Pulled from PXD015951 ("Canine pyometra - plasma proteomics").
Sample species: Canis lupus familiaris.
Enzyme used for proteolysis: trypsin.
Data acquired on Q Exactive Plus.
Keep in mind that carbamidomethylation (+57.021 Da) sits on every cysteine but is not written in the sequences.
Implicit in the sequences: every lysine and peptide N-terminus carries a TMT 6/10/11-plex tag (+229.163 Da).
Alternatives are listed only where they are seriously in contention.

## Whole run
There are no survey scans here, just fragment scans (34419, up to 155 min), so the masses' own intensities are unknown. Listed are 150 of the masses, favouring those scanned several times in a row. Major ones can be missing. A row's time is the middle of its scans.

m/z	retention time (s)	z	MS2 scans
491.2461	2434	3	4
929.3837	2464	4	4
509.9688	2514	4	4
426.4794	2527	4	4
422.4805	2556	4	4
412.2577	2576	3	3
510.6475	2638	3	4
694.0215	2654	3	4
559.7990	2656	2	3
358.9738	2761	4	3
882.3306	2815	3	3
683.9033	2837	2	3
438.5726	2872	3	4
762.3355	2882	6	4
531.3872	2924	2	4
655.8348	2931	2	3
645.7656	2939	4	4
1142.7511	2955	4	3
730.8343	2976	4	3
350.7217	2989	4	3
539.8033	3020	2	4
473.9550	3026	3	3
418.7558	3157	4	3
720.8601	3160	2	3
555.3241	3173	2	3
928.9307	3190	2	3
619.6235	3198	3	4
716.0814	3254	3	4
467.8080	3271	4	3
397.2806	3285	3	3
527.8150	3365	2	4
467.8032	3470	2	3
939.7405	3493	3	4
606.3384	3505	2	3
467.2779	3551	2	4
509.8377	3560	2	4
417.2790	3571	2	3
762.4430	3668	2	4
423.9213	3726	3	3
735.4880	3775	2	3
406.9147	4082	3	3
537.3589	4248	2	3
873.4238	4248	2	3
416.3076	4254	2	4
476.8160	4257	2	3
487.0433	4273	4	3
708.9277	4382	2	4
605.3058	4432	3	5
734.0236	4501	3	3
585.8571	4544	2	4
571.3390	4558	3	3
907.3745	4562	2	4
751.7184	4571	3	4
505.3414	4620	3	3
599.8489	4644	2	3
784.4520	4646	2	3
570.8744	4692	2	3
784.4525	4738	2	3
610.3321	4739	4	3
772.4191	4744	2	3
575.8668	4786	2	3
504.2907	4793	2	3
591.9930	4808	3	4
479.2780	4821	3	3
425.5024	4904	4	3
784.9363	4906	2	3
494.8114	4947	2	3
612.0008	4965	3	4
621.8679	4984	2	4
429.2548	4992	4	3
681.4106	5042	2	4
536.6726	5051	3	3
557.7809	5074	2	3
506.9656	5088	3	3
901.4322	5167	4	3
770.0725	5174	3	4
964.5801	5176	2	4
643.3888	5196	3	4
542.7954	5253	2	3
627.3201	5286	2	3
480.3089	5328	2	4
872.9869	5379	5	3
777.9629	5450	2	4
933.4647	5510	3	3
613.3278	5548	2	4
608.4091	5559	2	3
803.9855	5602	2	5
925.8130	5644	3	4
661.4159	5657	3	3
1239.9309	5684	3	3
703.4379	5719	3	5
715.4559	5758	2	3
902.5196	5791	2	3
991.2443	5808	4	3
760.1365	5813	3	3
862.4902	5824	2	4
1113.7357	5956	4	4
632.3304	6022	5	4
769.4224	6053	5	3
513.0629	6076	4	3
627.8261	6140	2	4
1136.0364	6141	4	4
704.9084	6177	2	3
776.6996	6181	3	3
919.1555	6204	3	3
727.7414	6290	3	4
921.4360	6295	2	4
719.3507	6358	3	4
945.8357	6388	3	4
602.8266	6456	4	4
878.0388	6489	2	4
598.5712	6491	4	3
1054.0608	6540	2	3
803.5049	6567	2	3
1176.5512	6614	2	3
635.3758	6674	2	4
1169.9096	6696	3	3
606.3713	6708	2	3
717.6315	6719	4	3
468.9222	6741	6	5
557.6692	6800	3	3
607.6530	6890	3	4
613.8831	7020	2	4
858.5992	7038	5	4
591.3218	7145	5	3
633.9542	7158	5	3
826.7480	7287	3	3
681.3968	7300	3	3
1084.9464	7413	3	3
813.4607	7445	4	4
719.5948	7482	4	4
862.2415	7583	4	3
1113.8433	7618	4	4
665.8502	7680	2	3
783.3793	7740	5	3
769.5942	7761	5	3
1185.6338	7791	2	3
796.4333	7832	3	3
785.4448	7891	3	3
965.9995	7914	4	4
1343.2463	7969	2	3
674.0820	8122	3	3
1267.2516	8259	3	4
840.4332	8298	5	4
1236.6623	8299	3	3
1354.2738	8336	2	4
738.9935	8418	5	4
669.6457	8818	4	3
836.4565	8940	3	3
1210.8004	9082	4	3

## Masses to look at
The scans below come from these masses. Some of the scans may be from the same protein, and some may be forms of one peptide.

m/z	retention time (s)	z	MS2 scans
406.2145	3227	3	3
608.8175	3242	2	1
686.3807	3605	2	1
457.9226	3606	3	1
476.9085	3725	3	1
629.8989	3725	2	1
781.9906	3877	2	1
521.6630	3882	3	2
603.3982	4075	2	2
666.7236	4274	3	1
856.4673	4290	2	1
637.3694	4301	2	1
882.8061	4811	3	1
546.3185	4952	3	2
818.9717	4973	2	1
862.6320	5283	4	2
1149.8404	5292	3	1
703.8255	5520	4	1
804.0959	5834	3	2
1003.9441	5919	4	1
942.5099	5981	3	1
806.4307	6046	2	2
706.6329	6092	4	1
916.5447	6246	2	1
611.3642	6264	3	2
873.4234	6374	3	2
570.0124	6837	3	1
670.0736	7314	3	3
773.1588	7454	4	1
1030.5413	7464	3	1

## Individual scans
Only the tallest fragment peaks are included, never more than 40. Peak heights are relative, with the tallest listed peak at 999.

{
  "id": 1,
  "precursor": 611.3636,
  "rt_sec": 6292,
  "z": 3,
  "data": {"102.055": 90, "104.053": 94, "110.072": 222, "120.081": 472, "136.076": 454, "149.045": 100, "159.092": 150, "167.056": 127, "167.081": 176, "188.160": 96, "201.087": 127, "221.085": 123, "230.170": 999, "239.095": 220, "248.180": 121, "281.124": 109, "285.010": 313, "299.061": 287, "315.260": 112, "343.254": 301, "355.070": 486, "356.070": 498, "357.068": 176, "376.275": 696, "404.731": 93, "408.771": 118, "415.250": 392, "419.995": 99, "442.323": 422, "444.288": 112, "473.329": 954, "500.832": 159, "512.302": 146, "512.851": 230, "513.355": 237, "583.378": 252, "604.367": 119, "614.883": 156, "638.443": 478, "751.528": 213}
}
Best candidate: LVPVLAENYMPK (99%)
Protein: Transferrin-like domain-containing protein (INHCA, A0A8C0TJG6)
Explained peaks:
  102.055 E immonium
  104.053 M immonium
  136.076 Y immonium
  230.170 cleaved tag
  315.260 a(1)
  343.254 b(1)
  376.275 y(1)
  442.323 b(2)
  473.329 y(2)
  604.367 y(3)
  638.443 b(4)
  751.528 b(5)

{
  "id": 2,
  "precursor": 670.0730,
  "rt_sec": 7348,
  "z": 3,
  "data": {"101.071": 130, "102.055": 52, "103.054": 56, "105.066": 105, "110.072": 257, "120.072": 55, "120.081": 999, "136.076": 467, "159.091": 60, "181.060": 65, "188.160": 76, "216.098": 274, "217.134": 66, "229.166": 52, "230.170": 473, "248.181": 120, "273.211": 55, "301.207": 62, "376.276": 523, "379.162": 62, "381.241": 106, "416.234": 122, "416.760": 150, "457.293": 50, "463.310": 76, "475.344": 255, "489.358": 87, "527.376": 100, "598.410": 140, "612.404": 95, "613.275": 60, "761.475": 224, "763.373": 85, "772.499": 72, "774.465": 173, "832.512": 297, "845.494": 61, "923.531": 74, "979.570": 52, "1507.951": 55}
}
Best candidate: ALLAYAFALAGNQVK (99%)
Protein: Pregnancy zone protein-like (LOC611458, A0A8C0NZB9)
Explained peaks:
  101.071 Q immonium
  120.081 F immonium
  136.076 Y immonium
  230.170 cleaved tag
  273.211 a(1)
  301.207 b(1)
  376.276 y(1)
  475.344 y(2)
  527.376 b(3)
  598.410 b(4)
  761.475 b(5)
  774.465 y(5)
  832.512 b(6)
  845.494 y(6)
  979.570 b(7)

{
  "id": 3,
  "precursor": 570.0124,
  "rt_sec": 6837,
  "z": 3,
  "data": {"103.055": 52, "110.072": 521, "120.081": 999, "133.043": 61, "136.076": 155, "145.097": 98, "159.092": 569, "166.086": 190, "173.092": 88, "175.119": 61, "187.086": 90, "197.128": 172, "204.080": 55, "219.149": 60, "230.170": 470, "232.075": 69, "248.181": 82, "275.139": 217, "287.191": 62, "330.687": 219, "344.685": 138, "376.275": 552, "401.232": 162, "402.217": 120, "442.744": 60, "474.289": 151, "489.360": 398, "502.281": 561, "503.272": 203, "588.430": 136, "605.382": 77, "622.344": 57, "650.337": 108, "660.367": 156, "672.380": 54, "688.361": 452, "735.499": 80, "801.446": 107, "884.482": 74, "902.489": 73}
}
Best candidate: GNTWLTAFVLK (99%)
Protein: Pregnancy zone protein-like (LOC611458, A0A8C0NZB9)
Explained peaks:
  120.081 F immonium
  145.097 int. TA-28
  159.092 W immonium
  173.092 int. TA
  230.170 cleaved tag
  287.191 b(1)
  376.275 y(1)
  401.232 b(2)
  474.289 a(3)
  489.360 y(2)
  502.281 b(3)
  588.430 y(3)
  660.367 a(4)
  688.361 b(4)
  735.499 y(4)
  801.446 b(5)
  884.482 b(6)-18
  902.489 b(6)

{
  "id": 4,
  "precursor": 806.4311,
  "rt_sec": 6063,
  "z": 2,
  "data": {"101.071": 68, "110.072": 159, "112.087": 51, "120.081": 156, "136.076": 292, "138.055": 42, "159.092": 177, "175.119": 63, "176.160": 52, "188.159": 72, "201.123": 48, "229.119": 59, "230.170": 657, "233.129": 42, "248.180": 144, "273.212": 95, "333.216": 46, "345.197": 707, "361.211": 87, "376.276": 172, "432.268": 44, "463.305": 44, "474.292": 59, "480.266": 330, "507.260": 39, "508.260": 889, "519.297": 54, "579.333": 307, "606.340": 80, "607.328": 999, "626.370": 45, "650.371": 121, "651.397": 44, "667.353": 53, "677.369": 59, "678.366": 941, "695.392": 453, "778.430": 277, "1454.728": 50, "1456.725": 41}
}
Best candidate: MLFNQQELFGR (90%)
Protein: Transferrin-like domain-containing protein (INHCA, A0A8C0TJG6)
Explained peaks:
  101.071 Q immonium
  112.087 R-17 immonium
  120.081 F immonium
  175.119 y(1)
  230.170 cleaved tag
  333.216 a(1)
  361.211 b(1)
  474.292 b(2)

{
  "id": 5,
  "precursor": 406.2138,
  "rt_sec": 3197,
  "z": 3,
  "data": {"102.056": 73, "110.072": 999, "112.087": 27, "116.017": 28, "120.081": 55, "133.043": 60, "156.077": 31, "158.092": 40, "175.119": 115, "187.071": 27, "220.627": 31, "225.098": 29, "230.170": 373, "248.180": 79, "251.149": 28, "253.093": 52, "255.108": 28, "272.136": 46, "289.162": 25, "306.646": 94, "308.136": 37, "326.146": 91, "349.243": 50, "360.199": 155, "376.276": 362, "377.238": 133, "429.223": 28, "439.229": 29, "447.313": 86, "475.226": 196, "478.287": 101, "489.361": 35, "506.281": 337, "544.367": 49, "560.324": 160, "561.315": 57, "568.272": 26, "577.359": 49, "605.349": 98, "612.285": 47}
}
Best candidate: FEVHDANR (99%)
Protein: Pregnancy zone protein-like (LOC611458, A0A8C0NZB9)
Explained peaks:
  102.056 E immonium
  110.072 H immonium
  112.087 R-17 immonium
  120.081 F immonium
  158.092 y(1)-17
  175.119 y(1)
  187.071 int. DA
  225.098 int. HD-28
  230.170 cleaved tag
  253.093 int. HD
  272.136 y(2)-17
  289.162 y(2)
  306.646 y(5)^2
  349.243 a(1)
  360.199 y(3)
  377.238 b(1)
  429.223 b(5)^2
  475.226 y(4)
  478.287 a(2)
  506.281 b(2)
  577.359 a(3)
  605.349 b(3)
  612.285 y(5)

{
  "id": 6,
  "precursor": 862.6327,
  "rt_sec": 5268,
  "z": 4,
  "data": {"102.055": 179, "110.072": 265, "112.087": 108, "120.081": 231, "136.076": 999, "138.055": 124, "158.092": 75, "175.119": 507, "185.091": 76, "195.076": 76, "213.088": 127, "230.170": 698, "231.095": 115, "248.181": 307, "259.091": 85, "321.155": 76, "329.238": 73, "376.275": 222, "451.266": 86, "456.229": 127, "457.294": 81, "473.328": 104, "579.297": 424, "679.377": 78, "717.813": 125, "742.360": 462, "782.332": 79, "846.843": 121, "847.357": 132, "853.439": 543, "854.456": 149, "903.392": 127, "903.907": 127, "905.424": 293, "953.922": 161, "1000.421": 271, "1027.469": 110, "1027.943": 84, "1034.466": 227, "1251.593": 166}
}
Best candidate: AYDYYETEEFTIEEYRDPCSAESGHR at M+1 (99%)
Protein: Pregnancy zone protein-like (LOC611458, A0A8C0NZB9)
Explained peaks:
  102.055 E immonium
  110.072 H immonium
  112.087 R-17 immonium
  120.081 F immonium
  136.076 Y immonium
  158.092 y(1)-17
  175.119 y(1)
  185.091 int. DP-28
  213.088 int. DP
  230.170 cleaved tag
  231.095 int. ET
  259.091 int. EE
  456.229 y(4)
  579.297 b(3)
  717.813 y(12)^2
  742.360 b(4)
  782.332 y(13)^2
  905.424 b(5)
  953.922 y(16)^2
  1000.421 y(9)
  1034.466 b(6)

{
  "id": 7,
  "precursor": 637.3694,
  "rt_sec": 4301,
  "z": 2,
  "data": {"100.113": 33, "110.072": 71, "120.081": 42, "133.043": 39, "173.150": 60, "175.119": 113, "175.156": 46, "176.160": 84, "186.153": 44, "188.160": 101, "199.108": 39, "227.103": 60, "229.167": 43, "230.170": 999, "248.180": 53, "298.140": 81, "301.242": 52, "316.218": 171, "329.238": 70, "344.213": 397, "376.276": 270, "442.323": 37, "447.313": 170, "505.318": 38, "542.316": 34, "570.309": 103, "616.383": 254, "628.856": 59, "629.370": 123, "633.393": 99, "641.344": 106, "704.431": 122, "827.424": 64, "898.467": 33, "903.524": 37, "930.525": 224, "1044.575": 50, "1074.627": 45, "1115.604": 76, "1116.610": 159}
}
Best candidate: NPEAWAK (99%)
Protein: Transferrin-like domain-containing protein (INHCA, A0A8C0TJG6)
Explained peaks:
  230.170 cleaved tag
  298.140 int. PEA
  316.218 a(1)
  344.213 b(1)
  376.276 y(1)
  447.313 y(2)
  542.316 a(3)
  570.309 b(3)
  628.856 parent-17^2
  633.393 y(3)
  641.344 b(4)
  704.431 y(4)
  827.424 b(5)
  898.467 b(6)
  930.525 y(6)

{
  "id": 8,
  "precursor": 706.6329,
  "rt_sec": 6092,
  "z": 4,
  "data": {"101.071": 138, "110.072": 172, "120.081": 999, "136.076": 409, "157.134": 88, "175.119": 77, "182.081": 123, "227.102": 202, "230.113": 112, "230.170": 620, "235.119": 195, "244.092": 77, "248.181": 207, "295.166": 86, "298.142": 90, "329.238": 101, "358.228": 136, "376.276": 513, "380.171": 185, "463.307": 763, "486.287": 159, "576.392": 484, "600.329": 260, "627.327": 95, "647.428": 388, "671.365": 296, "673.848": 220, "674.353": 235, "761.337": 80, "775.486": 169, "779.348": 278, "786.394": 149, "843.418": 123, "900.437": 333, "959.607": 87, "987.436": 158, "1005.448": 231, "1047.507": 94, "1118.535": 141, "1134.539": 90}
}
Best candidate: QQNAN[+0.9840]GGFSSTQDTVVALQALSK (99%)
Protein: Pregnancy zone protein-like (LOC611458, A0A8C0NZB9)
Explained peaks:
  101.071 Q immonium
  120.081 F immonium
  230.113 int. TQ
  230.170 cleaved tag
  244.092 int. QD
  358.228 b(1)
  376.276 y(1)
  463.307 y(2)
  486.287 b(2)
  576.392 y(3)
  600.329 b(3)
  647.428 y(4)
  671.365 b(4)
  775.486 y(5)
  786.394 b(5)
  843.418 b(6)
  900.437 b(7)
  959.607 y(7)
  1047.507 b(8)
  1134.539 b(9)

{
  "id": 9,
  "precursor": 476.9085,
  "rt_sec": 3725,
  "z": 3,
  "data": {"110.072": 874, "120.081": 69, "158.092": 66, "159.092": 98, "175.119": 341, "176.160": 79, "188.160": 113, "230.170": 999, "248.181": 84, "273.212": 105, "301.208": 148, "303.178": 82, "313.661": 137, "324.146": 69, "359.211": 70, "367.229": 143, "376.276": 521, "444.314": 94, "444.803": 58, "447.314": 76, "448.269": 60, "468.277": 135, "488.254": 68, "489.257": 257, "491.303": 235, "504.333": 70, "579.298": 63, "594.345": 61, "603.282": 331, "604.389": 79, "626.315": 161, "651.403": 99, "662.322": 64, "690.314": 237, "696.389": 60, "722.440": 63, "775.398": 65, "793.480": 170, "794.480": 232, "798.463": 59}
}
Best candidate: EEDSIHWQR (99%)
Protein: Pregnancy zone protein-like (LOC611458, A0A8C0NZB9)
Explained peaks:
  110.072 H immonium
  158.092 y(1)-17
  159.092 W immonium
  175.119 y(1)
  230.170 cleaved tag
  303.178 y(2)
  313.661 y(4)^2
  324.146 int. HW
  359.211 b(1)
  488.254 b(2)
  489.257 y(3)
  603.282 b(3)
  626.315 y(4)
  662.322 a(4)
  690.314 b(4)

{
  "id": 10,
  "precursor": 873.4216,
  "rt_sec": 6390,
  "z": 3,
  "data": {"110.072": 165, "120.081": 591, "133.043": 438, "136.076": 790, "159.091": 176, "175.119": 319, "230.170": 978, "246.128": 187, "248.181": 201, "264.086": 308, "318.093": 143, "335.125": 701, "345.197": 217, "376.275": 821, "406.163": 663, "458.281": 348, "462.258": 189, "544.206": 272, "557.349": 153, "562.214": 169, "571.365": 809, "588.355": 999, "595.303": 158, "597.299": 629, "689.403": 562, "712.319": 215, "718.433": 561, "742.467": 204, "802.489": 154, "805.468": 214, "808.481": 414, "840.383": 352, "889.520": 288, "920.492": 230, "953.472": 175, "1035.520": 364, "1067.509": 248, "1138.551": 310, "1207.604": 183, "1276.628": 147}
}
Best candidate: DLLFSDDTACLANLQDGTTYR (90%)
Protein: Transferrin-like domain-containing protein (INHCA, A0A8C0TJG6)
Explained peaks:
  120.081 F immonium
  133.043 C(cam) immonium
  136.076 Y immonium
  175.119 y(1)
  230.170 cleaved tag
  318.093 int. SDD
  345.197 b(1)
  458.281 b(2)
  571.365 b(3)
  597.299 y(5)
  718.433 b(4)
  805.468 b(5)
  840.383 y(7)
  920.492 b(6)
  953.472 y(8)
  1035.520 b(7)
  1067.509 y(9)
  1138.551 y(10)
  1207.604 b(9)

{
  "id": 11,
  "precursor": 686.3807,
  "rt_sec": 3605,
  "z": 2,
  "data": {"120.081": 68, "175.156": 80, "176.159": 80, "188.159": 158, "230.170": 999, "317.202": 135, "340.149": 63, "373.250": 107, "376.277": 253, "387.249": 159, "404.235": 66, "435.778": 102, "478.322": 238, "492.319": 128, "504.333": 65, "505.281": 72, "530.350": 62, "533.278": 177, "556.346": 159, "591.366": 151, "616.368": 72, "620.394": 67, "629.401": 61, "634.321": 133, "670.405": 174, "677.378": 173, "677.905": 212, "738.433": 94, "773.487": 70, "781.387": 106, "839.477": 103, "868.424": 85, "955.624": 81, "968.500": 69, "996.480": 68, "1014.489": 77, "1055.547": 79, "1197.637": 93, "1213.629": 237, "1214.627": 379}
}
Best candidate: SSETFSQK (99%)
Protein: Pregnancy zone protein-like (LOC611458, A0A8C0NZB9)
Explained peaks:
  120.081 F immonium
  230.170 cleaved tag
  317.202 b(1)
  376.277 y(1)
  404.235 b(2)
  504.333 y(2)
  505.281 a(3)
  533.278 b(3)
  591.366 y(3)
  634.321 b(4)
  677.378 parent-18^2
  738.433 y(4)
  781.387 b(5)
  839.477 y(5)
  868.424 b(6)
  996.480 b(7)
  1055.547 y(7)

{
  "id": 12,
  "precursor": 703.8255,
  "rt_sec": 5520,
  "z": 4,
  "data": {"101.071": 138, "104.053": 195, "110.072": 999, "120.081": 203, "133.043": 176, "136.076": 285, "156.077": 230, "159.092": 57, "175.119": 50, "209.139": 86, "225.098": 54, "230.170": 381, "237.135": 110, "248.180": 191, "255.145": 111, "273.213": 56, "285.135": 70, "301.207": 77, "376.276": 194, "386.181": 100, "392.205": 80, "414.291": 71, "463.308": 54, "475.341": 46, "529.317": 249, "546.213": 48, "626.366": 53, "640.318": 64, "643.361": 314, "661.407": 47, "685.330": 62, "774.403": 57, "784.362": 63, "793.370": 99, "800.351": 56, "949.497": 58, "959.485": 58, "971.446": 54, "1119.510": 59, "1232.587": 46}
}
Best candidate: ALDNMGQCLHSELQDACTFHVH (99%)
Protein: Transferrin-like domain-containing protein (INHCA, A0A8C0TJG6)
Explained peaks:
  101.071 Q immonium
  104.053 M immonium
  110.072 H immonium
  120.081 F immonium
  133.043 C(cam) immonium
  156.077 y(1)
  225.098 int. HS
  230.170 cleaved tag
  237.135 y(2)-18
  255.145 y(2)
  273.213 a(1)
  285.135 int. FH
  301.207 b(1)
  386.181 int. TFH
  392.205 y(3)
  414.291 b(2)
  529.317 b(3)
  546.213 int. CTFH
  640.318 y(5)
  643.361 b(4)
  685.330 b(10)^2
  774.403 b(5)
  784.362 b(12)-18^2
  793.370 b(12)^2
  800.351 y(6)
  959.485 b(7)
  971.446 b(15)^2
  1119.510 b(8)
  1232.587 b(9)

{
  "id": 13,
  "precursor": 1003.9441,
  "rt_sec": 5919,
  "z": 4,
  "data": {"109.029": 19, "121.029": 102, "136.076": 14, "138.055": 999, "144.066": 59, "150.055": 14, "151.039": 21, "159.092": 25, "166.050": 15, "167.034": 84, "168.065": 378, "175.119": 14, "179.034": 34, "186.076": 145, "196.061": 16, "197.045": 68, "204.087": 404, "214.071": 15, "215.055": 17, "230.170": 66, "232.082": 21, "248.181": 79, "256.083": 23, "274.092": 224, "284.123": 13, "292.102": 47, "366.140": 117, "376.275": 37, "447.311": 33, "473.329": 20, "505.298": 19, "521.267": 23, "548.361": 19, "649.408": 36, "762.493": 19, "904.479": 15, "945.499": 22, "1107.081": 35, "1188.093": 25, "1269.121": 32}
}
Best candidate: no confident match

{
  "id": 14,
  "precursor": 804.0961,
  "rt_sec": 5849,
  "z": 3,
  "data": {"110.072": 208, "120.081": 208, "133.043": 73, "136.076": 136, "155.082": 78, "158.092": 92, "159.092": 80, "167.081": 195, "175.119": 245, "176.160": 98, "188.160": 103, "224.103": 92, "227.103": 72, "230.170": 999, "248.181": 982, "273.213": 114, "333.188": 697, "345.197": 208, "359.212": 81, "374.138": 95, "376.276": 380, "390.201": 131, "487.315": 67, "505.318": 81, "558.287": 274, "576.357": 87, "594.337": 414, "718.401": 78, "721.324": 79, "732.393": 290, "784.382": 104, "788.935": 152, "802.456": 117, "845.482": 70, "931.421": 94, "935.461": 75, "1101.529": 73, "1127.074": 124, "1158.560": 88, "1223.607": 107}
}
Best candidate: DLKQEDFELLCLDGTR (90%)
Protein: Transferrin-like domain-containing protein (INHCA, A0A8C0TJG6)
Explained peaks:
  120.081 F immonium
  133.043 C(cam) immonium
  158.092 y(1)-17
  175.119 y(1)
  230.170 cleaved tag
  333.188 y(3)
  345.197 b(1)
  390.201 int. FEL
  594.337 b(6)^2
  721.324 y(6)
  732.393 b(8)^2
  788.935 b(9)^2
  845.482 b(10)^2
  1223.607 y(10)

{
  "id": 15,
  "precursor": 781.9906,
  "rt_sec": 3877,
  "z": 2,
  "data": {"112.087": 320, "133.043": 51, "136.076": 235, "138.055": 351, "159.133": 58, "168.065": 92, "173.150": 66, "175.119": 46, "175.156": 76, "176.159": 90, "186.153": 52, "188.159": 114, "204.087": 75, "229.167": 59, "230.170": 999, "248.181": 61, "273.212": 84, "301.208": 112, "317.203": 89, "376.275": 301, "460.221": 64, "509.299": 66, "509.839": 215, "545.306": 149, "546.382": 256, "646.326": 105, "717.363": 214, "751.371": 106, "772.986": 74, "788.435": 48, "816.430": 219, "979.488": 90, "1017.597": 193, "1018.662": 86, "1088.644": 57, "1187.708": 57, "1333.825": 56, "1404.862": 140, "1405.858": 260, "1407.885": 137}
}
Best candidate: SLDKDAVK (98%)
Protein: Pregnancy zone protein-like (LOC611458, A0A8C0NZB9)
Explained peaks:
  230.170 cleaved tag
  317.203 b(1)
  376.275 y(1)
  509.299 b(5)^2
  509.839 y(5)^2
  545.306 b(3)
  546.382 y(3)
  772.986 parent-18^2
  1017.597 b(5)
  1018.662 y(5)
  1088.644 b(6)
  1187.708 b(7)

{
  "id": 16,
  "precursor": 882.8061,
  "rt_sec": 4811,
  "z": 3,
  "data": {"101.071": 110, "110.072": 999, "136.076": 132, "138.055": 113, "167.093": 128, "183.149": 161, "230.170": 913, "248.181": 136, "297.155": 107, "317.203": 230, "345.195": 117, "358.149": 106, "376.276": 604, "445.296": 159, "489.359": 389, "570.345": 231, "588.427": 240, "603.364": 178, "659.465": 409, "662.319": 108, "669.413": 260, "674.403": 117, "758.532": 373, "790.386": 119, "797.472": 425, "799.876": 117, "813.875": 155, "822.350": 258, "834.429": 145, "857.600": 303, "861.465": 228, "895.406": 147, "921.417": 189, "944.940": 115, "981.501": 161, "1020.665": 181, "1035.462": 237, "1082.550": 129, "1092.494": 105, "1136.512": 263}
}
Best candidate: DESTCVNTPAQGHYVVAVIK (99%)
Protein: Transferrin-like domain-containing protein (INHCA, A0A8C0TJG6)
Explained peaks:
  101.071 Q immonium
  110.072 H immonium
  136.076 Y immonium
  230.170 cleaved tag
  297.155 int. PAQ
  317.203 a(1)
  345.195 b(1)
  358.149 int. GHY
  376.276 y(1)
  489.359 y(2)
  588.427 y(3)
  659.465 y(4)
  662.319 b(4)
  758.532 y(5)
  797.472 y(13)-18^2
  813.875 b(13)^2
  822.350 b(5)
  857.600 y(6)
  895.406 b(14)^2
  921.417 b(6)
  944.940 b(15)^2
  1020.665 y(7)
  1035.462 b(7)
  1136.512 b(8)

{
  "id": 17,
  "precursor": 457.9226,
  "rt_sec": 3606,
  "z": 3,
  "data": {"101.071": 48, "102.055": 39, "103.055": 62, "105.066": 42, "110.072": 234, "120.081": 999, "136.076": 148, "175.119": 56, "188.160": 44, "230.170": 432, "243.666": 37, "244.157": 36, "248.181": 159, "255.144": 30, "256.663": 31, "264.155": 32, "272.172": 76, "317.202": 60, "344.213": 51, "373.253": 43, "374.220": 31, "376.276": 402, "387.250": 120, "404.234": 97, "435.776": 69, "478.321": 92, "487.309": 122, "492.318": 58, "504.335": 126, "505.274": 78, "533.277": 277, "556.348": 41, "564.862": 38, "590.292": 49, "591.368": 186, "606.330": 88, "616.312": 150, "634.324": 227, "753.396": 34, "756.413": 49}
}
Same neutral mass as scan 11, at another charge and at about the same time. The peaks in common include that scan's b(1), b(2), b(3), b(4), y(1), y(2) and y(3).
Best candidate: SSETFSQK (99%)
Protein: Pregnancy zone protein-like (LOC611458, A0A8C0NZB9)
Explained peaks:
  101.071 Q immonium
  102.055 E immonium
  120.081 F immonium
  230.170 cleaved tag
  244.157 y(2)-17^2
  317.202 b(1)
  376.276 y(1)
  404.234 b(2)
  487.309 y(2)-17
  504.335 y(2)
  533.277 b(3)
  591.368 y(3)
  606.330 a(4)
  616.312 b(4)-18
  634.324 b(4)

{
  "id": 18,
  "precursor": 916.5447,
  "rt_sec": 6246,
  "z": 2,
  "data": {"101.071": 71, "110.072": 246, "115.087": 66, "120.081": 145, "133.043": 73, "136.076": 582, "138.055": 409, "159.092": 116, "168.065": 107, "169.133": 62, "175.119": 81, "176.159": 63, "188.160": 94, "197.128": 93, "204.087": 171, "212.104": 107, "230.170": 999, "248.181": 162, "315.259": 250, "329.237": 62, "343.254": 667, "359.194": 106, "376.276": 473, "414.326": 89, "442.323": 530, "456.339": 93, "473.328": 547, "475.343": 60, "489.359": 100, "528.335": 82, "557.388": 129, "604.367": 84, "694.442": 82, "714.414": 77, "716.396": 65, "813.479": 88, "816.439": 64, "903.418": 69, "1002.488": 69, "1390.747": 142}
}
The same neutral mass as scan 1, in a different charge state. Recurring here: scan 1's b(1), b(2), y(1), y(2) and y(3).
Best candidate: LVPVLAENYMPK (90%)
Protein: Transferrin-like domain-containing protein (INHCA, A0A8C0TJG6)
Explained peaks:
  136.076 Y immonium
  169.133 int. VP-28
  197.128 int. VP
  230.170 cleaved tag
  315.259 a(1)
  343.254 b(1)
  376.276 y(1)
  414.326 a(2)
  442.323 b(2)
  473.328 y(2)
  604.367 y(3)
  1390.747 y(10)

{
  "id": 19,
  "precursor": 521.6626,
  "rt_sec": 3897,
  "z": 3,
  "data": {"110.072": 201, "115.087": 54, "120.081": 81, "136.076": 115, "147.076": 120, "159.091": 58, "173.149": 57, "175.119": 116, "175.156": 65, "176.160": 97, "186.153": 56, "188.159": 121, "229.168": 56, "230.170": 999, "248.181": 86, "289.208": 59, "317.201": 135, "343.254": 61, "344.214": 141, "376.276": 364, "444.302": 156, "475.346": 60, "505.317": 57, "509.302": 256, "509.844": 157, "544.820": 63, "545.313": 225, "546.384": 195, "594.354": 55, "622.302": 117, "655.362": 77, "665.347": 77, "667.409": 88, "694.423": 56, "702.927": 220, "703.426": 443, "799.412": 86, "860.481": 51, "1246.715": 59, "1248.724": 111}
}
Same neutral mass as scan 15, in a different charge state and at about the same time. Recurring here: that scan's b(1), b(3), b(5)^2, y(1) and y(3).
Best candidate: SLDKDAVK (99%)
Protein: Pregnancy zone protein-like (LOC611458, A0A8C0NZB9)
Explained peaks:
  230.170 cleaved tag
  289.208 a(1)
  317.201 b(1)
  376.276 y(1)
  475.346 y(2)
  509.302 b(5)^2
  544.820 b(6)^2
  545.313 b(3)
  546.384 y(3)
  594.354 b(7)^2

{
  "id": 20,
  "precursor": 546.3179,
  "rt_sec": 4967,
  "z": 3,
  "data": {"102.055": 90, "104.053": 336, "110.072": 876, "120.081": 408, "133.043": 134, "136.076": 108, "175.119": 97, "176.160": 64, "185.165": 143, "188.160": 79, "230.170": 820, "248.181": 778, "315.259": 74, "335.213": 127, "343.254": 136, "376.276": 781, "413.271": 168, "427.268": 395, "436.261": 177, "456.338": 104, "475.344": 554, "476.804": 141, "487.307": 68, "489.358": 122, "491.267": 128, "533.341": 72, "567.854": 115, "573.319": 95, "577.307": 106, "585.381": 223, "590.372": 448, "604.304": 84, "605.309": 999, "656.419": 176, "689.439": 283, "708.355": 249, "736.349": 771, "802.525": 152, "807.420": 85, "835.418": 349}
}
Best candidate: SSSNMVIVDVK (99%)
Protein: Pregnancy zone protein-like (LOC611458, A0A8C0NZB9)
Explained peaks:
  104.053 M immonium
  230.170 cleaved tag
  376.276 y(1)
  475.344 y(2)
  491.267 b(3)
  590.372 y(3)
  605.309 b(4)
  689.439 y(4)
  708.355 a(5)
  736.349 b(5)
  802.525 y(5)
  807.420 a(6)
  835.418 b(6)

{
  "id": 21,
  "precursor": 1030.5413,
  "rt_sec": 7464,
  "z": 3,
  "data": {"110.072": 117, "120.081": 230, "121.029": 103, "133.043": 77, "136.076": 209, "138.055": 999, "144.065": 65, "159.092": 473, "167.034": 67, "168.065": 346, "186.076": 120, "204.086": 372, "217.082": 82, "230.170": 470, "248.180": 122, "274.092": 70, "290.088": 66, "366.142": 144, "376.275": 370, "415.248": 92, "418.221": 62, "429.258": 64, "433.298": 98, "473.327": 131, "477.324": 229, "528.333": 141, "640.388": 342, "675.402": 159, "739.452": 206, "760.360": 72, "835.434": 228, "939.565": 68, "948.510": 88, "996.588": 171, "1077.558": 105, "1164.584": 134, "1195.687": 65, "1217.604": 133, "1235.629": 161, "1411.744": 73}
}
Best candidate: NALFCLESAWGSISEAQGSLVYTK (99%)
Protein: Pregnancy zone protein-like (LOC611458, A0A8C0NZB9)
Explained peaks:
  120.081 F immonium
  133.043 C(cam) immonium
  136.076 Y immonium
  159.092 W immonium
  217.082 int. ES
  230.170 cleaved tag
  376.275 y(1)
  415.248 b(2)
  477.324 y(2)
  528.333 b(3)
  640.388 y(3)
  675.402 b(4)
  739.452 y(4)
  835.434 b(5)
  939.565 y(6)
  948.510 b(6)
  996.588 y(7)
  1077.558 b(7)
  1164.584 b(8)
  1195.687 y(9)
  1217.604 b(9)-18
  1235.629 b(9)
  1411.744 y(11)

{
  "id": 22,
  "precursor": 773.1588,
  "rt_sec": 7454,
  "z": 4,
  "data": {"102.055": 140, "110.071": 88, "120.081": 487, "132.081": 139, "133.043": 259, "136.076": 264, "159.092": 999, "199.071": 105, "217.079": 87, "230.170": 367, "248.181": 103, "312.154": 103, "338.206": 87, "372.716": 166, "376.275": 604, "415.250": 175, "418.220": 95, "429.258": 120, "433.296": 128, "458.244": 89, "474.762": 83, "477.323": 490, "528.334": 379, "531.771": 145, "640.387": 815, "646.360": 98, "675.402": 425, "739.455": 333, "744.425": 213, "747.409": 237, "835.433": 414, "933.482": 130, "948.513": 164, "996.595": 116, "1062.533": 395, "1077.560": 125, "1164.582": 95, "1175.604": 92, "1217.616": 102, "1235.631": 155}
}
The same neutral mass as scan 21, at another charge and at about the same time. Recurring here: scan 21's b(7), b(8), b(9), y(1), y(2), y(3), y(4) and y(7).
Best candidate: NALFCLESAWGSISEAQGSLVYTK (99%)
Protein: Pregnancy zone protein-like (LOC611458, A0A8C0NZB9)
Explained peaks:
  102.055 E immonium
  120.081 F immonium
  133.043 C(cam) immonium
  136.076 Y immonium
  159.092 W immonium
  199.071 int. ES-18
  217.079 int. ES
  230.170 cleaved tag
  376.275 y(1)
  415.250 b(2)
  477.323 y(2)
  528.334 b(3)
  640.387 y(3)
  675.402 b(4)
  739.455 y(4)
  835.433 b(5)
  948.513 b(6)
  996.595 y(7)
  1077.560 b(7)
  1164.582 b(8)
  1217.616 b(9)-18
  1235.631 b(9)

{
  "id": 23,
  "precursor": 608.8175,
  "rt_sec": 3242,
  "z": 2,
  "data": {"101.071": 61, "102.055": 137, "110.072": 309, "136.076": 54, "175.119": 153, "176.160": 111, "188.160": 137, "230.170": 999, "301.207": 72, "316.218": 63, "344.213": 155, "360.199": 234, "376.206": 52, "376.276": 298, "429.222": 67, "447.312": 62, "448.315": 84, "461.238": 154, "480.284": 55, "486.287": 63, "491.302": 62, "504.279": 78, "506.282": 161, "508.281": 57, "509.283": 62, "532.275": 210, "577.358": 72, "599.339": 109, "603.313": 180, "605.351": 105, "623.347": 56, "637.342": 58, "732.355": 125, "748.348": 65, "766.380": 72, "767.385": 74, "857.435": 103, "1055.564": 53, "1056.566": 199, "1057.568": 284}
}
The same neutral mass as scan 5, at another charge. Recurring here: that scan's b(2), b(3), b(5)^2, y(1) and y(3).
Best candidate: FEVHDANR (95%)
Protein: Pregnancy zone protein-like (LOC611458, A0A8C0NZB9)
Explained peaks:
  102.055 E immonium
  110.072 H immonium
  175.119 y(1)
  230.170 cleaved tag
  360.199 y(3)
  429.222 b(5)^2
  506.282 b(2)
  577.358 a(3)
  605.351 b(3)
  857.435 b(5)

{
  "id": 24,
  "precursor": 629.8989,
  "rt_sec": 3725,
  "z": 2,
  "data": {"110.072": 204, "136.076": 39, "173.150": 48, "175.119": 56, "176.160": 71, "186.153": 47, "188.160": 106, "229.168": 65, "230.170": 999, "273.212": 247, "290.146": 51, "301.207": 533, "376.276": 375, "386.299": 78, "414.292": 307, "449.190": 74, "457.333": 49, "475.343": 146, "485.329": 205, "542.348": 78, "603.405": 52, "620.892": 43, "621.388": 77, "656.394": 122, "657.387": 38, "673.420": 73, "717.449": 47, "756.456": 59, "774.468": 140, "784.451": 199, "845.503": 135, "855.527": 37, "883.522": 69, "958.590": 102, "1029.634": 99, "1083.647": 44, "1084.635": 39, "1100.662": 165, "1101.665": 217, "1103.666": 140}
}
Relative to scan 2, the neutral mass is about 749.41 Da lighter. Recurring here: scan 2's b(1), y(1), y(2), y(5) and y(6).
Best candidate: ALAGNQVK (99%)
Protein: Pregnancy zone protein-like (LOC611458, A0A8C0NZB9)
Explained peaks:
  230.170 cleaved tag
  273.212 a(1)
  301.207 b(1)
  376.276 y(1)
  386.299 a(2)
  414.292 b(2)
  457.333 a(3)
  475.343 y(2)
  485.329 b(3)
  542.348 b(4)
  603.405 y(3)
  620.892 parent-18^2
  621.388 parent-17^2
  656.394 b(5)
  717.449 y(4)
  756.456 a(6)
  774.468 y(5)
  784.451 b(6)
  845.503 y(6)
  855.527 a(7)
  883.522 b(7)
  958.590 y(7)

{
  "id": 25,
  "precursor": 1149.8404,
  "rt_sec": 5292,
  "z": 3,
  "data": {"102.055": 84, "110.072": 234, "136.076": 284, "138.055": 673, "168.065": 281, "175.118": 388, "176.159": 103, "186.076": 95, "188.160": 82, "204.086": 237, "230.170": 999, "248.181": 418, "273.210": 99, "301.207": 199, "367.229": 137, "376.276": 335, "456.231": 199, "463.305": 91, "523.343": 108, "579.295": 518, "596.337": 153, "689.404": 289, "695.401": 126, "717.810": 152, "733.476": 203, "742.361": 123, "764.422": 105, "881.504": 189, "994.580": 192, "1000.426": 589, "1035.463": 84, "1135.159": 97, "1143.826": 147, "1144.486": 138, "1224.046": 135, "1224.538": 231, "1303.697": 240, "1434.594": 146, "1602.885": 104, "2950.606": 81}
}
Best candidate: AYDYYETEEFTIEEYRDPCSAESGHR at M+1 (90%)
Protein: Pregnancy zone protein-like (LOC611458, A0A8C0NZB9)
Explained peaks:
  102.055 E immonium
  110.072 H immonium
  136.076 Y immonium
  175.118 y(1)
  230.170 cleaved tag
  273.210 a(1)
  301.207 b(1)
  456.231 y(4)
  579.295 b(3)
  717.810 y(12)^2
  742.361 b(4)
  1000.426 y(9)
  1143.826 parent-17^3
  1224.046 b(17)^2
  1224.538 b(17)^2 M+1

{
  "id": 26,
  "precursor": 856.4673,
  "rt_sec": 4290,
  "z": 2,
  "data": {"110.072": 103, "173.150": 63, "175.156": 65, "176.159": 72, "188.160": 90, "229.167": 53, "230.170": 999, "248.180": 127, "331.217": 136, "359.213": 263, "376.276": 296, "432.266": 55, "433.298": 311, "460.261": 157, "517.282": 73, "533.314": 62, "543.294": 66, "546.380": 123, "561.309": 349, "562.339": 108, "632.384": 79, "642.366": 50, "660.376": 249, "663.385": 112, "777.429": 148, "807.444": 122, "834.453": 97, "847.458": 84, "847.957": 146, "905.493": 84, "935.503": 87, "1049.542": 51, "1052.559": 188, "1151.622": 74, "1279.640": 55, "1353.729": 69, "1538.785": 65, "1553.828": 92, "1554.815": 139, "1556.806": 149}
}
Best candidate: ETTVFQNTEGK (99%)
Protein: Transferrin-like domain-containing protein (INHCA, A0A8C0TJG6)
Explained peaks:
  230.170 cleaved tag
  331.217 a(1)
  359.213 b(1)
  376.276 y(1)
  432.266 a(2)
  433.298 y(2)
  460.261 b(2)
  533.314 a(3)
  543.294 b(3)-18
  561.309 b(3)
  562.339 y(3)
  632.384 a(4)
  642.366 b(4)-18
  660.376 b(4)
  663.385 y(4)
  777.429 y(5)
  807.444 b(5)
  847.458 parent-18^2
  847.957 parent-17^2
  905.493 y(6)
  935.503 b(6)
  1049.542 b(7)
  1052.559 y(7)
  1151.622 y(8)
  1279.640 b(9)
  1353.729 y(10)

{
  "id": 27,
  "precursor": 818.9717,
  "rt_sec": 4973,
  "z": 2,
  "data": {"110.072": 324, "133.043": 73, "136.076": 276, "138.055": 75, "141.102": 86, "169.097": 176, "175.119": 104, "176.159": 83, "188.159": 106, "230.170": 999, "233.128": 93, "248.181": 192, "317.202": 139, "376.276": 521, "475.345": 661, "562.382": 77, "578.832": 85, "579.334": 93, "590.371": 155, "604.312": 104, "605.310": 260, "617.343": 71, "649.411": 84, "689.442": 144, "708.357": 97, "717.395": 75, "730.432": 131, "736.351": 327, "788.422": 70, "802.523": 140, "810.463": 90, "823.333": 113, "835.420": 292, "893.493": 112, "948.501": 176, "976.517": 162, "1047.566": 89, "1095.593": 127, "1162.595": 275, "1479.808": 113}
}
The same neutral mass as scan 20, in a different charge state and at about the same time. Shared peaks include scan 20's b(4), b(5), b(6), y(1), y(2), y(3), y(4) and y(5).
Best candidate: SSSNMVIVDVK (99%)
Protein: Pregnancy zone protein-like (LOC611458, A0A8C0NZB9)
Explained peaks:
  230.170 cleaved tag
  317.202 b(1)
  376.276 y(1)
  475.345 y(2)
  590.371 y(3)
  605.310 b(4)
  689.442 y(4)
  708.357 a(5)
  736.351 b(5)
  802.523 y(5)
  810.463 parent-17^2
  835.420 b(6)
  948.501 b(7)
  1047.566 b(8)
  1162.595 b(9)

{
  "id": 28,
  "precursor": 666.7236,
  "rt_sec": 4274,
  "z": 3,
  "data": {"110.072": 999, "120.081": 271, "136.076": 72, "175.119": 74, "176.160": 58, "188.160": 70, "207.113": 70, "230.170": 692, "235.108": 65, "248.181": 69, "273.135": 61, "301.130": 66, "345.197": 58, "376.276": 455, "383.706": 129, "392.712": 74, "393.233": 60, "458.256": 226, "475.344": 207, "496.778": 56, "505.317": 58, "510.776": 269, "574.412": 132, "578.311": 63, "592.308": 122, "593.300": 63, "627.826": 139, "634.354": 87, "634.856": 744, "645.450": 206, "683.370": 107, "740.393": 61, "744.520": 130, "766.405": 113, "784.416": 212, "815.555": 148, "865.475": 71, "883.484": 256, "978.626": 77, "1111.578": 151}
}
Best candidate: NNPQTVHYAVAVVK (99%)
Protein: Transferrin-like domain-containing protein (INHCA, A0A8C0TJG6)
Explained peaks:
  110.072 H immonium
  136.076 Y immonium
  207.113 int. YA-28
  230.170 cleaved tag
  235.108 int. YA
  273.135 int. HY-28
  301.130 int. HY
  376.276 y(1)
  458.256 b(2)
  475.344 y(2)
  510.776 b(7)^2
  574.412 y(3)
  592.308 b(8)^2
  627.826 b(9)^2
  645.450 y(4)
  683.370 b(4)
  744.520 y(5)
  766.405 b(5)-18
  784.416 b(5)
  815.555 y(6)
  865.475 b(6)-18
  883.484 b(6)
  978.626 y(7)

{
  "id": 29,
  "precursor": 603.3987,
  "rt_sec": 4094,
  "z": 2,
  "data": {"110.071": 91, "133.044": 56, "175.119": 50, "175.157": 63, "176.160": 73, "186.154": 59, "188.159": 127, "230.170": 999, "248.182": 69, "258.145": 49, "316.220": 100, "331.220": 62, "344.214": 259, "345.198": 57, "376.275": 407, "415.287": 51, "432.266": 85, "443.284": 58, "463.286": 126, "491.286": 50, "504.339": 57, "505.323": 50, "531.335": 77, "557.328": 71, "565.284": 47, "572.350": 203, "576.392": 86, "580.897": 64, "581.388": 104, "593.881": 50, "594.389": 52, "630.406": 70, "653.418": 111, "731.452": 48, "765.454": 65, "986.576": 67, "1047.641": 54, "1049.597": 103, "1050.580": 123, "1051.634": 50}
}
Best candidate: TTVVTVK (98%)
Protein: Pregnancy zone protein-like (LOC611458, A0A8C0NZB9)
Explained peaks:
  230.170 cleaved tag
  331.220 b(1)
  376.275 y(1)
  432.266 b(2)
  531.335 b(3)
  576.392 y(3)
  594.389 parent-18^2
  630.406 b(4)
  731.452 b(5)

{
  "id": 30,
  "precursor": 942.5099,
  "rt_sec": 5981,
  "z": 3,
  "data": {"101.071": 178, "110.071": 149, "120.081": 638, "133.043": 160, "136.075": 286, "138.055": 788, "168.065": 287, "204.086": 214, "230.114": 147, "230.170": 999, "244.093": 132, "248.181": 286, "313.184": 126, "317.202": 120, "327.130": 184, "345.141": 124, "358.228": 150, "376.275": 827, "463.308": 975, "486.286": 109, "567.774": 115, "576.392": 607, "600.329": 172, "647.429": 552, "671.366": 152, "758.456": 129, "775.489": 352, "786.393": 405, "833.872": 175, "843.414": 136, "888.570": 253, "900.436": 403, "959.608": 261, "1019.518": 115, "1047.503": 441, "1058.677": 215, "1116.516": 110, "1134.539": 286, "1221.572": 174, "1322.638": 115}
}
Best candidate: QQNAN[+0.9840]GGFSSTQDTVVALQALSK at M+2 (90%)
Protein: Pregnancy zone protein-like (LOC611458, A0A8C0NZB9)
Explained peaks:
  101.071 Q immonium
  120.081 F immonium
  230.114 int. TQ
  230.170 cleaved tag
  244.093 int. QD
  327.130 int. TQD-18
  345.141 int. TQD
  358.228 b(1)
  376.275 y(1)
  463.308 y(2)
  486.286 b(2)
  576.392 y(3)
  600.329 b(3)
  647.429 y(4)
  671.366 b(4)
  758.456 y(5)-17
  775.489 y(5)
  786.393 b(5)
  843.414 b(6)
  888.570 y(6)
  900.436 b(7)
  959.608 y(7)
  1047.503 b(8)
  1058.677 y(8)
  1134.539 b(9)
  1221.572 b(10)

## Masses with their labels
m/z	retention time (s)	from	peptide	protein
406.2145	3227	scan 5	FEVHDANR	Pregnancy zone protein-like (A0A8C0NZB9)
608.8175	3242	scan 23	FEVHDANR	Pregnancy zone protein-like (A0A8C0NZB9)
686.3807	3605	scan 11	SSETFSQK	Pregnancy zone protein-like (A0A8C0NZB9)
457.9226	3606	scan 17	SSETFSQK	Pregnancy zone protein-like (A0A8C0NZB9)
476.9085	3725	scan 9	EEDSIHWQR	Pregnancy zone protein-like (A0A8C0NZB9)
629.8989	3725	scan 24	ALAGNQVK	Pregnancy zone protein-like (A0A8C0NZB9)
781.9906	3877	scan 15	SLDKDAVK	Pregnancy zone protein-like (A0A8C0NZB9)
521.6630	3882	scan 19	SLDKDAVK	Pregnancy zone protein-like (A0A8C0NZB9)
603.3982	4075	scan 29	TTVVTVK	Pregnancy zone protein-like (A0A8C0NZB9)
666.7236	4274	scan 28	NNPQTVHYAVAVVK	INHCA
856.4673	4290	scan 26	ETTVFQNTEGK	INHCA
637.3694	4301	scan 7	NPEAWAK	INHCA
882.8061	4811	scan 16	DESTCVNTPAQGHYVVAVIK	INHCA
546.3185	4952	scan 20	SSSNMVIVDVK	Pregnancy zone protein-like (A0A8C0NZB9)
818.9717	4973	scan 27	SSSNMVIVDVK	Pregnancy zone protein-like (A0A8C0NZB9)
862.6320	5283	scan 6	AYDYYETEEFTIEEYRDPCSAESGHR at M+1	Pregnancy zone protein-like (A0A8C0NZB9)
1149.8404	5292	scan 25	AYDYYETEEFTIEEYRDPCSAESGHR at M+1	Pregnancy zone protein-like (A0A8C0NZB9)
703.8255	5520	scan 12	ALDNMGQCLHSELQDACTFHVH	INHCA
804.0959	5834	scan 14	DLKQEDFELLCLDGTR	INHCA
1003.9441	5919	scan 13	unlabelled	-
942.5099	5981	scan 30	QQNAN[+0.9840]GGFSSTQDTVVALQALSK at M+2	Pregnancy zone protein-like (A0A8C0NZB9)
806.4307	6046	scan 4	MLFNQQELFGR	INHCA
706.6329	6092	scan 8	QQNAN[+0.9840]GGFSSTQDTVVALQALSK	Pregnancy zone protein-like (A0A8C0NZB9)
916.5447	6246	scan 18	LVPVLAENYMPK	INHCA
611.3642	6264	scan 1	LVPVLAENYMPK	INHCA
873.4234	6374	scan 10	DLLFSDDTACLANLQDGTTYR	INHCA
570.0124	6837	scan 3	GNTWLTAFVLK	Pregnancy zone protein-like (A0A8C0NZB9)
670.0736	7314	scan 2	ALLAYAFALAGNQVK	Pregnancy zone protein-like (A0A8C0NZB9)
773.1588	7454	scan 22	NALFCLESAWGSISEAQGSLVYTK	Pregnancy zone protein-like (A0A8C0NZB9)
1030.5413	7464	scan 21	NALFCLESAWGSISEAQGSLVYTK	Pregnancy zone protein-like (A0A8C0NZB9)

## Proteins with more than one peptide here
- Scans 1, 4, 7, 10, 12, 14, 16, 18, 26 and 28: 9 peptides of Transferrin-like domain-containing protein (INHCA, A0A8C0TJG6). These scans cover residues 109-122, 421-452, 556-589, 621-631, 648-668 and 678-699 of its 699 residues.
- Scans 2, 3, 5, 6, 8, 9, 11, 15, 17, 19, 20, 21, 22, 23, 24, 25, 27, 29 and 30: 12 peptides of Pregnancy zone protein-like (LOC611458, A0A8C0NZB9). These scans cover residues 1040-1050, 1126-1164, 1171-1187, 1242-1264, 1276-1298, 1376-1386 and 1451-1476 of its 1478 residues.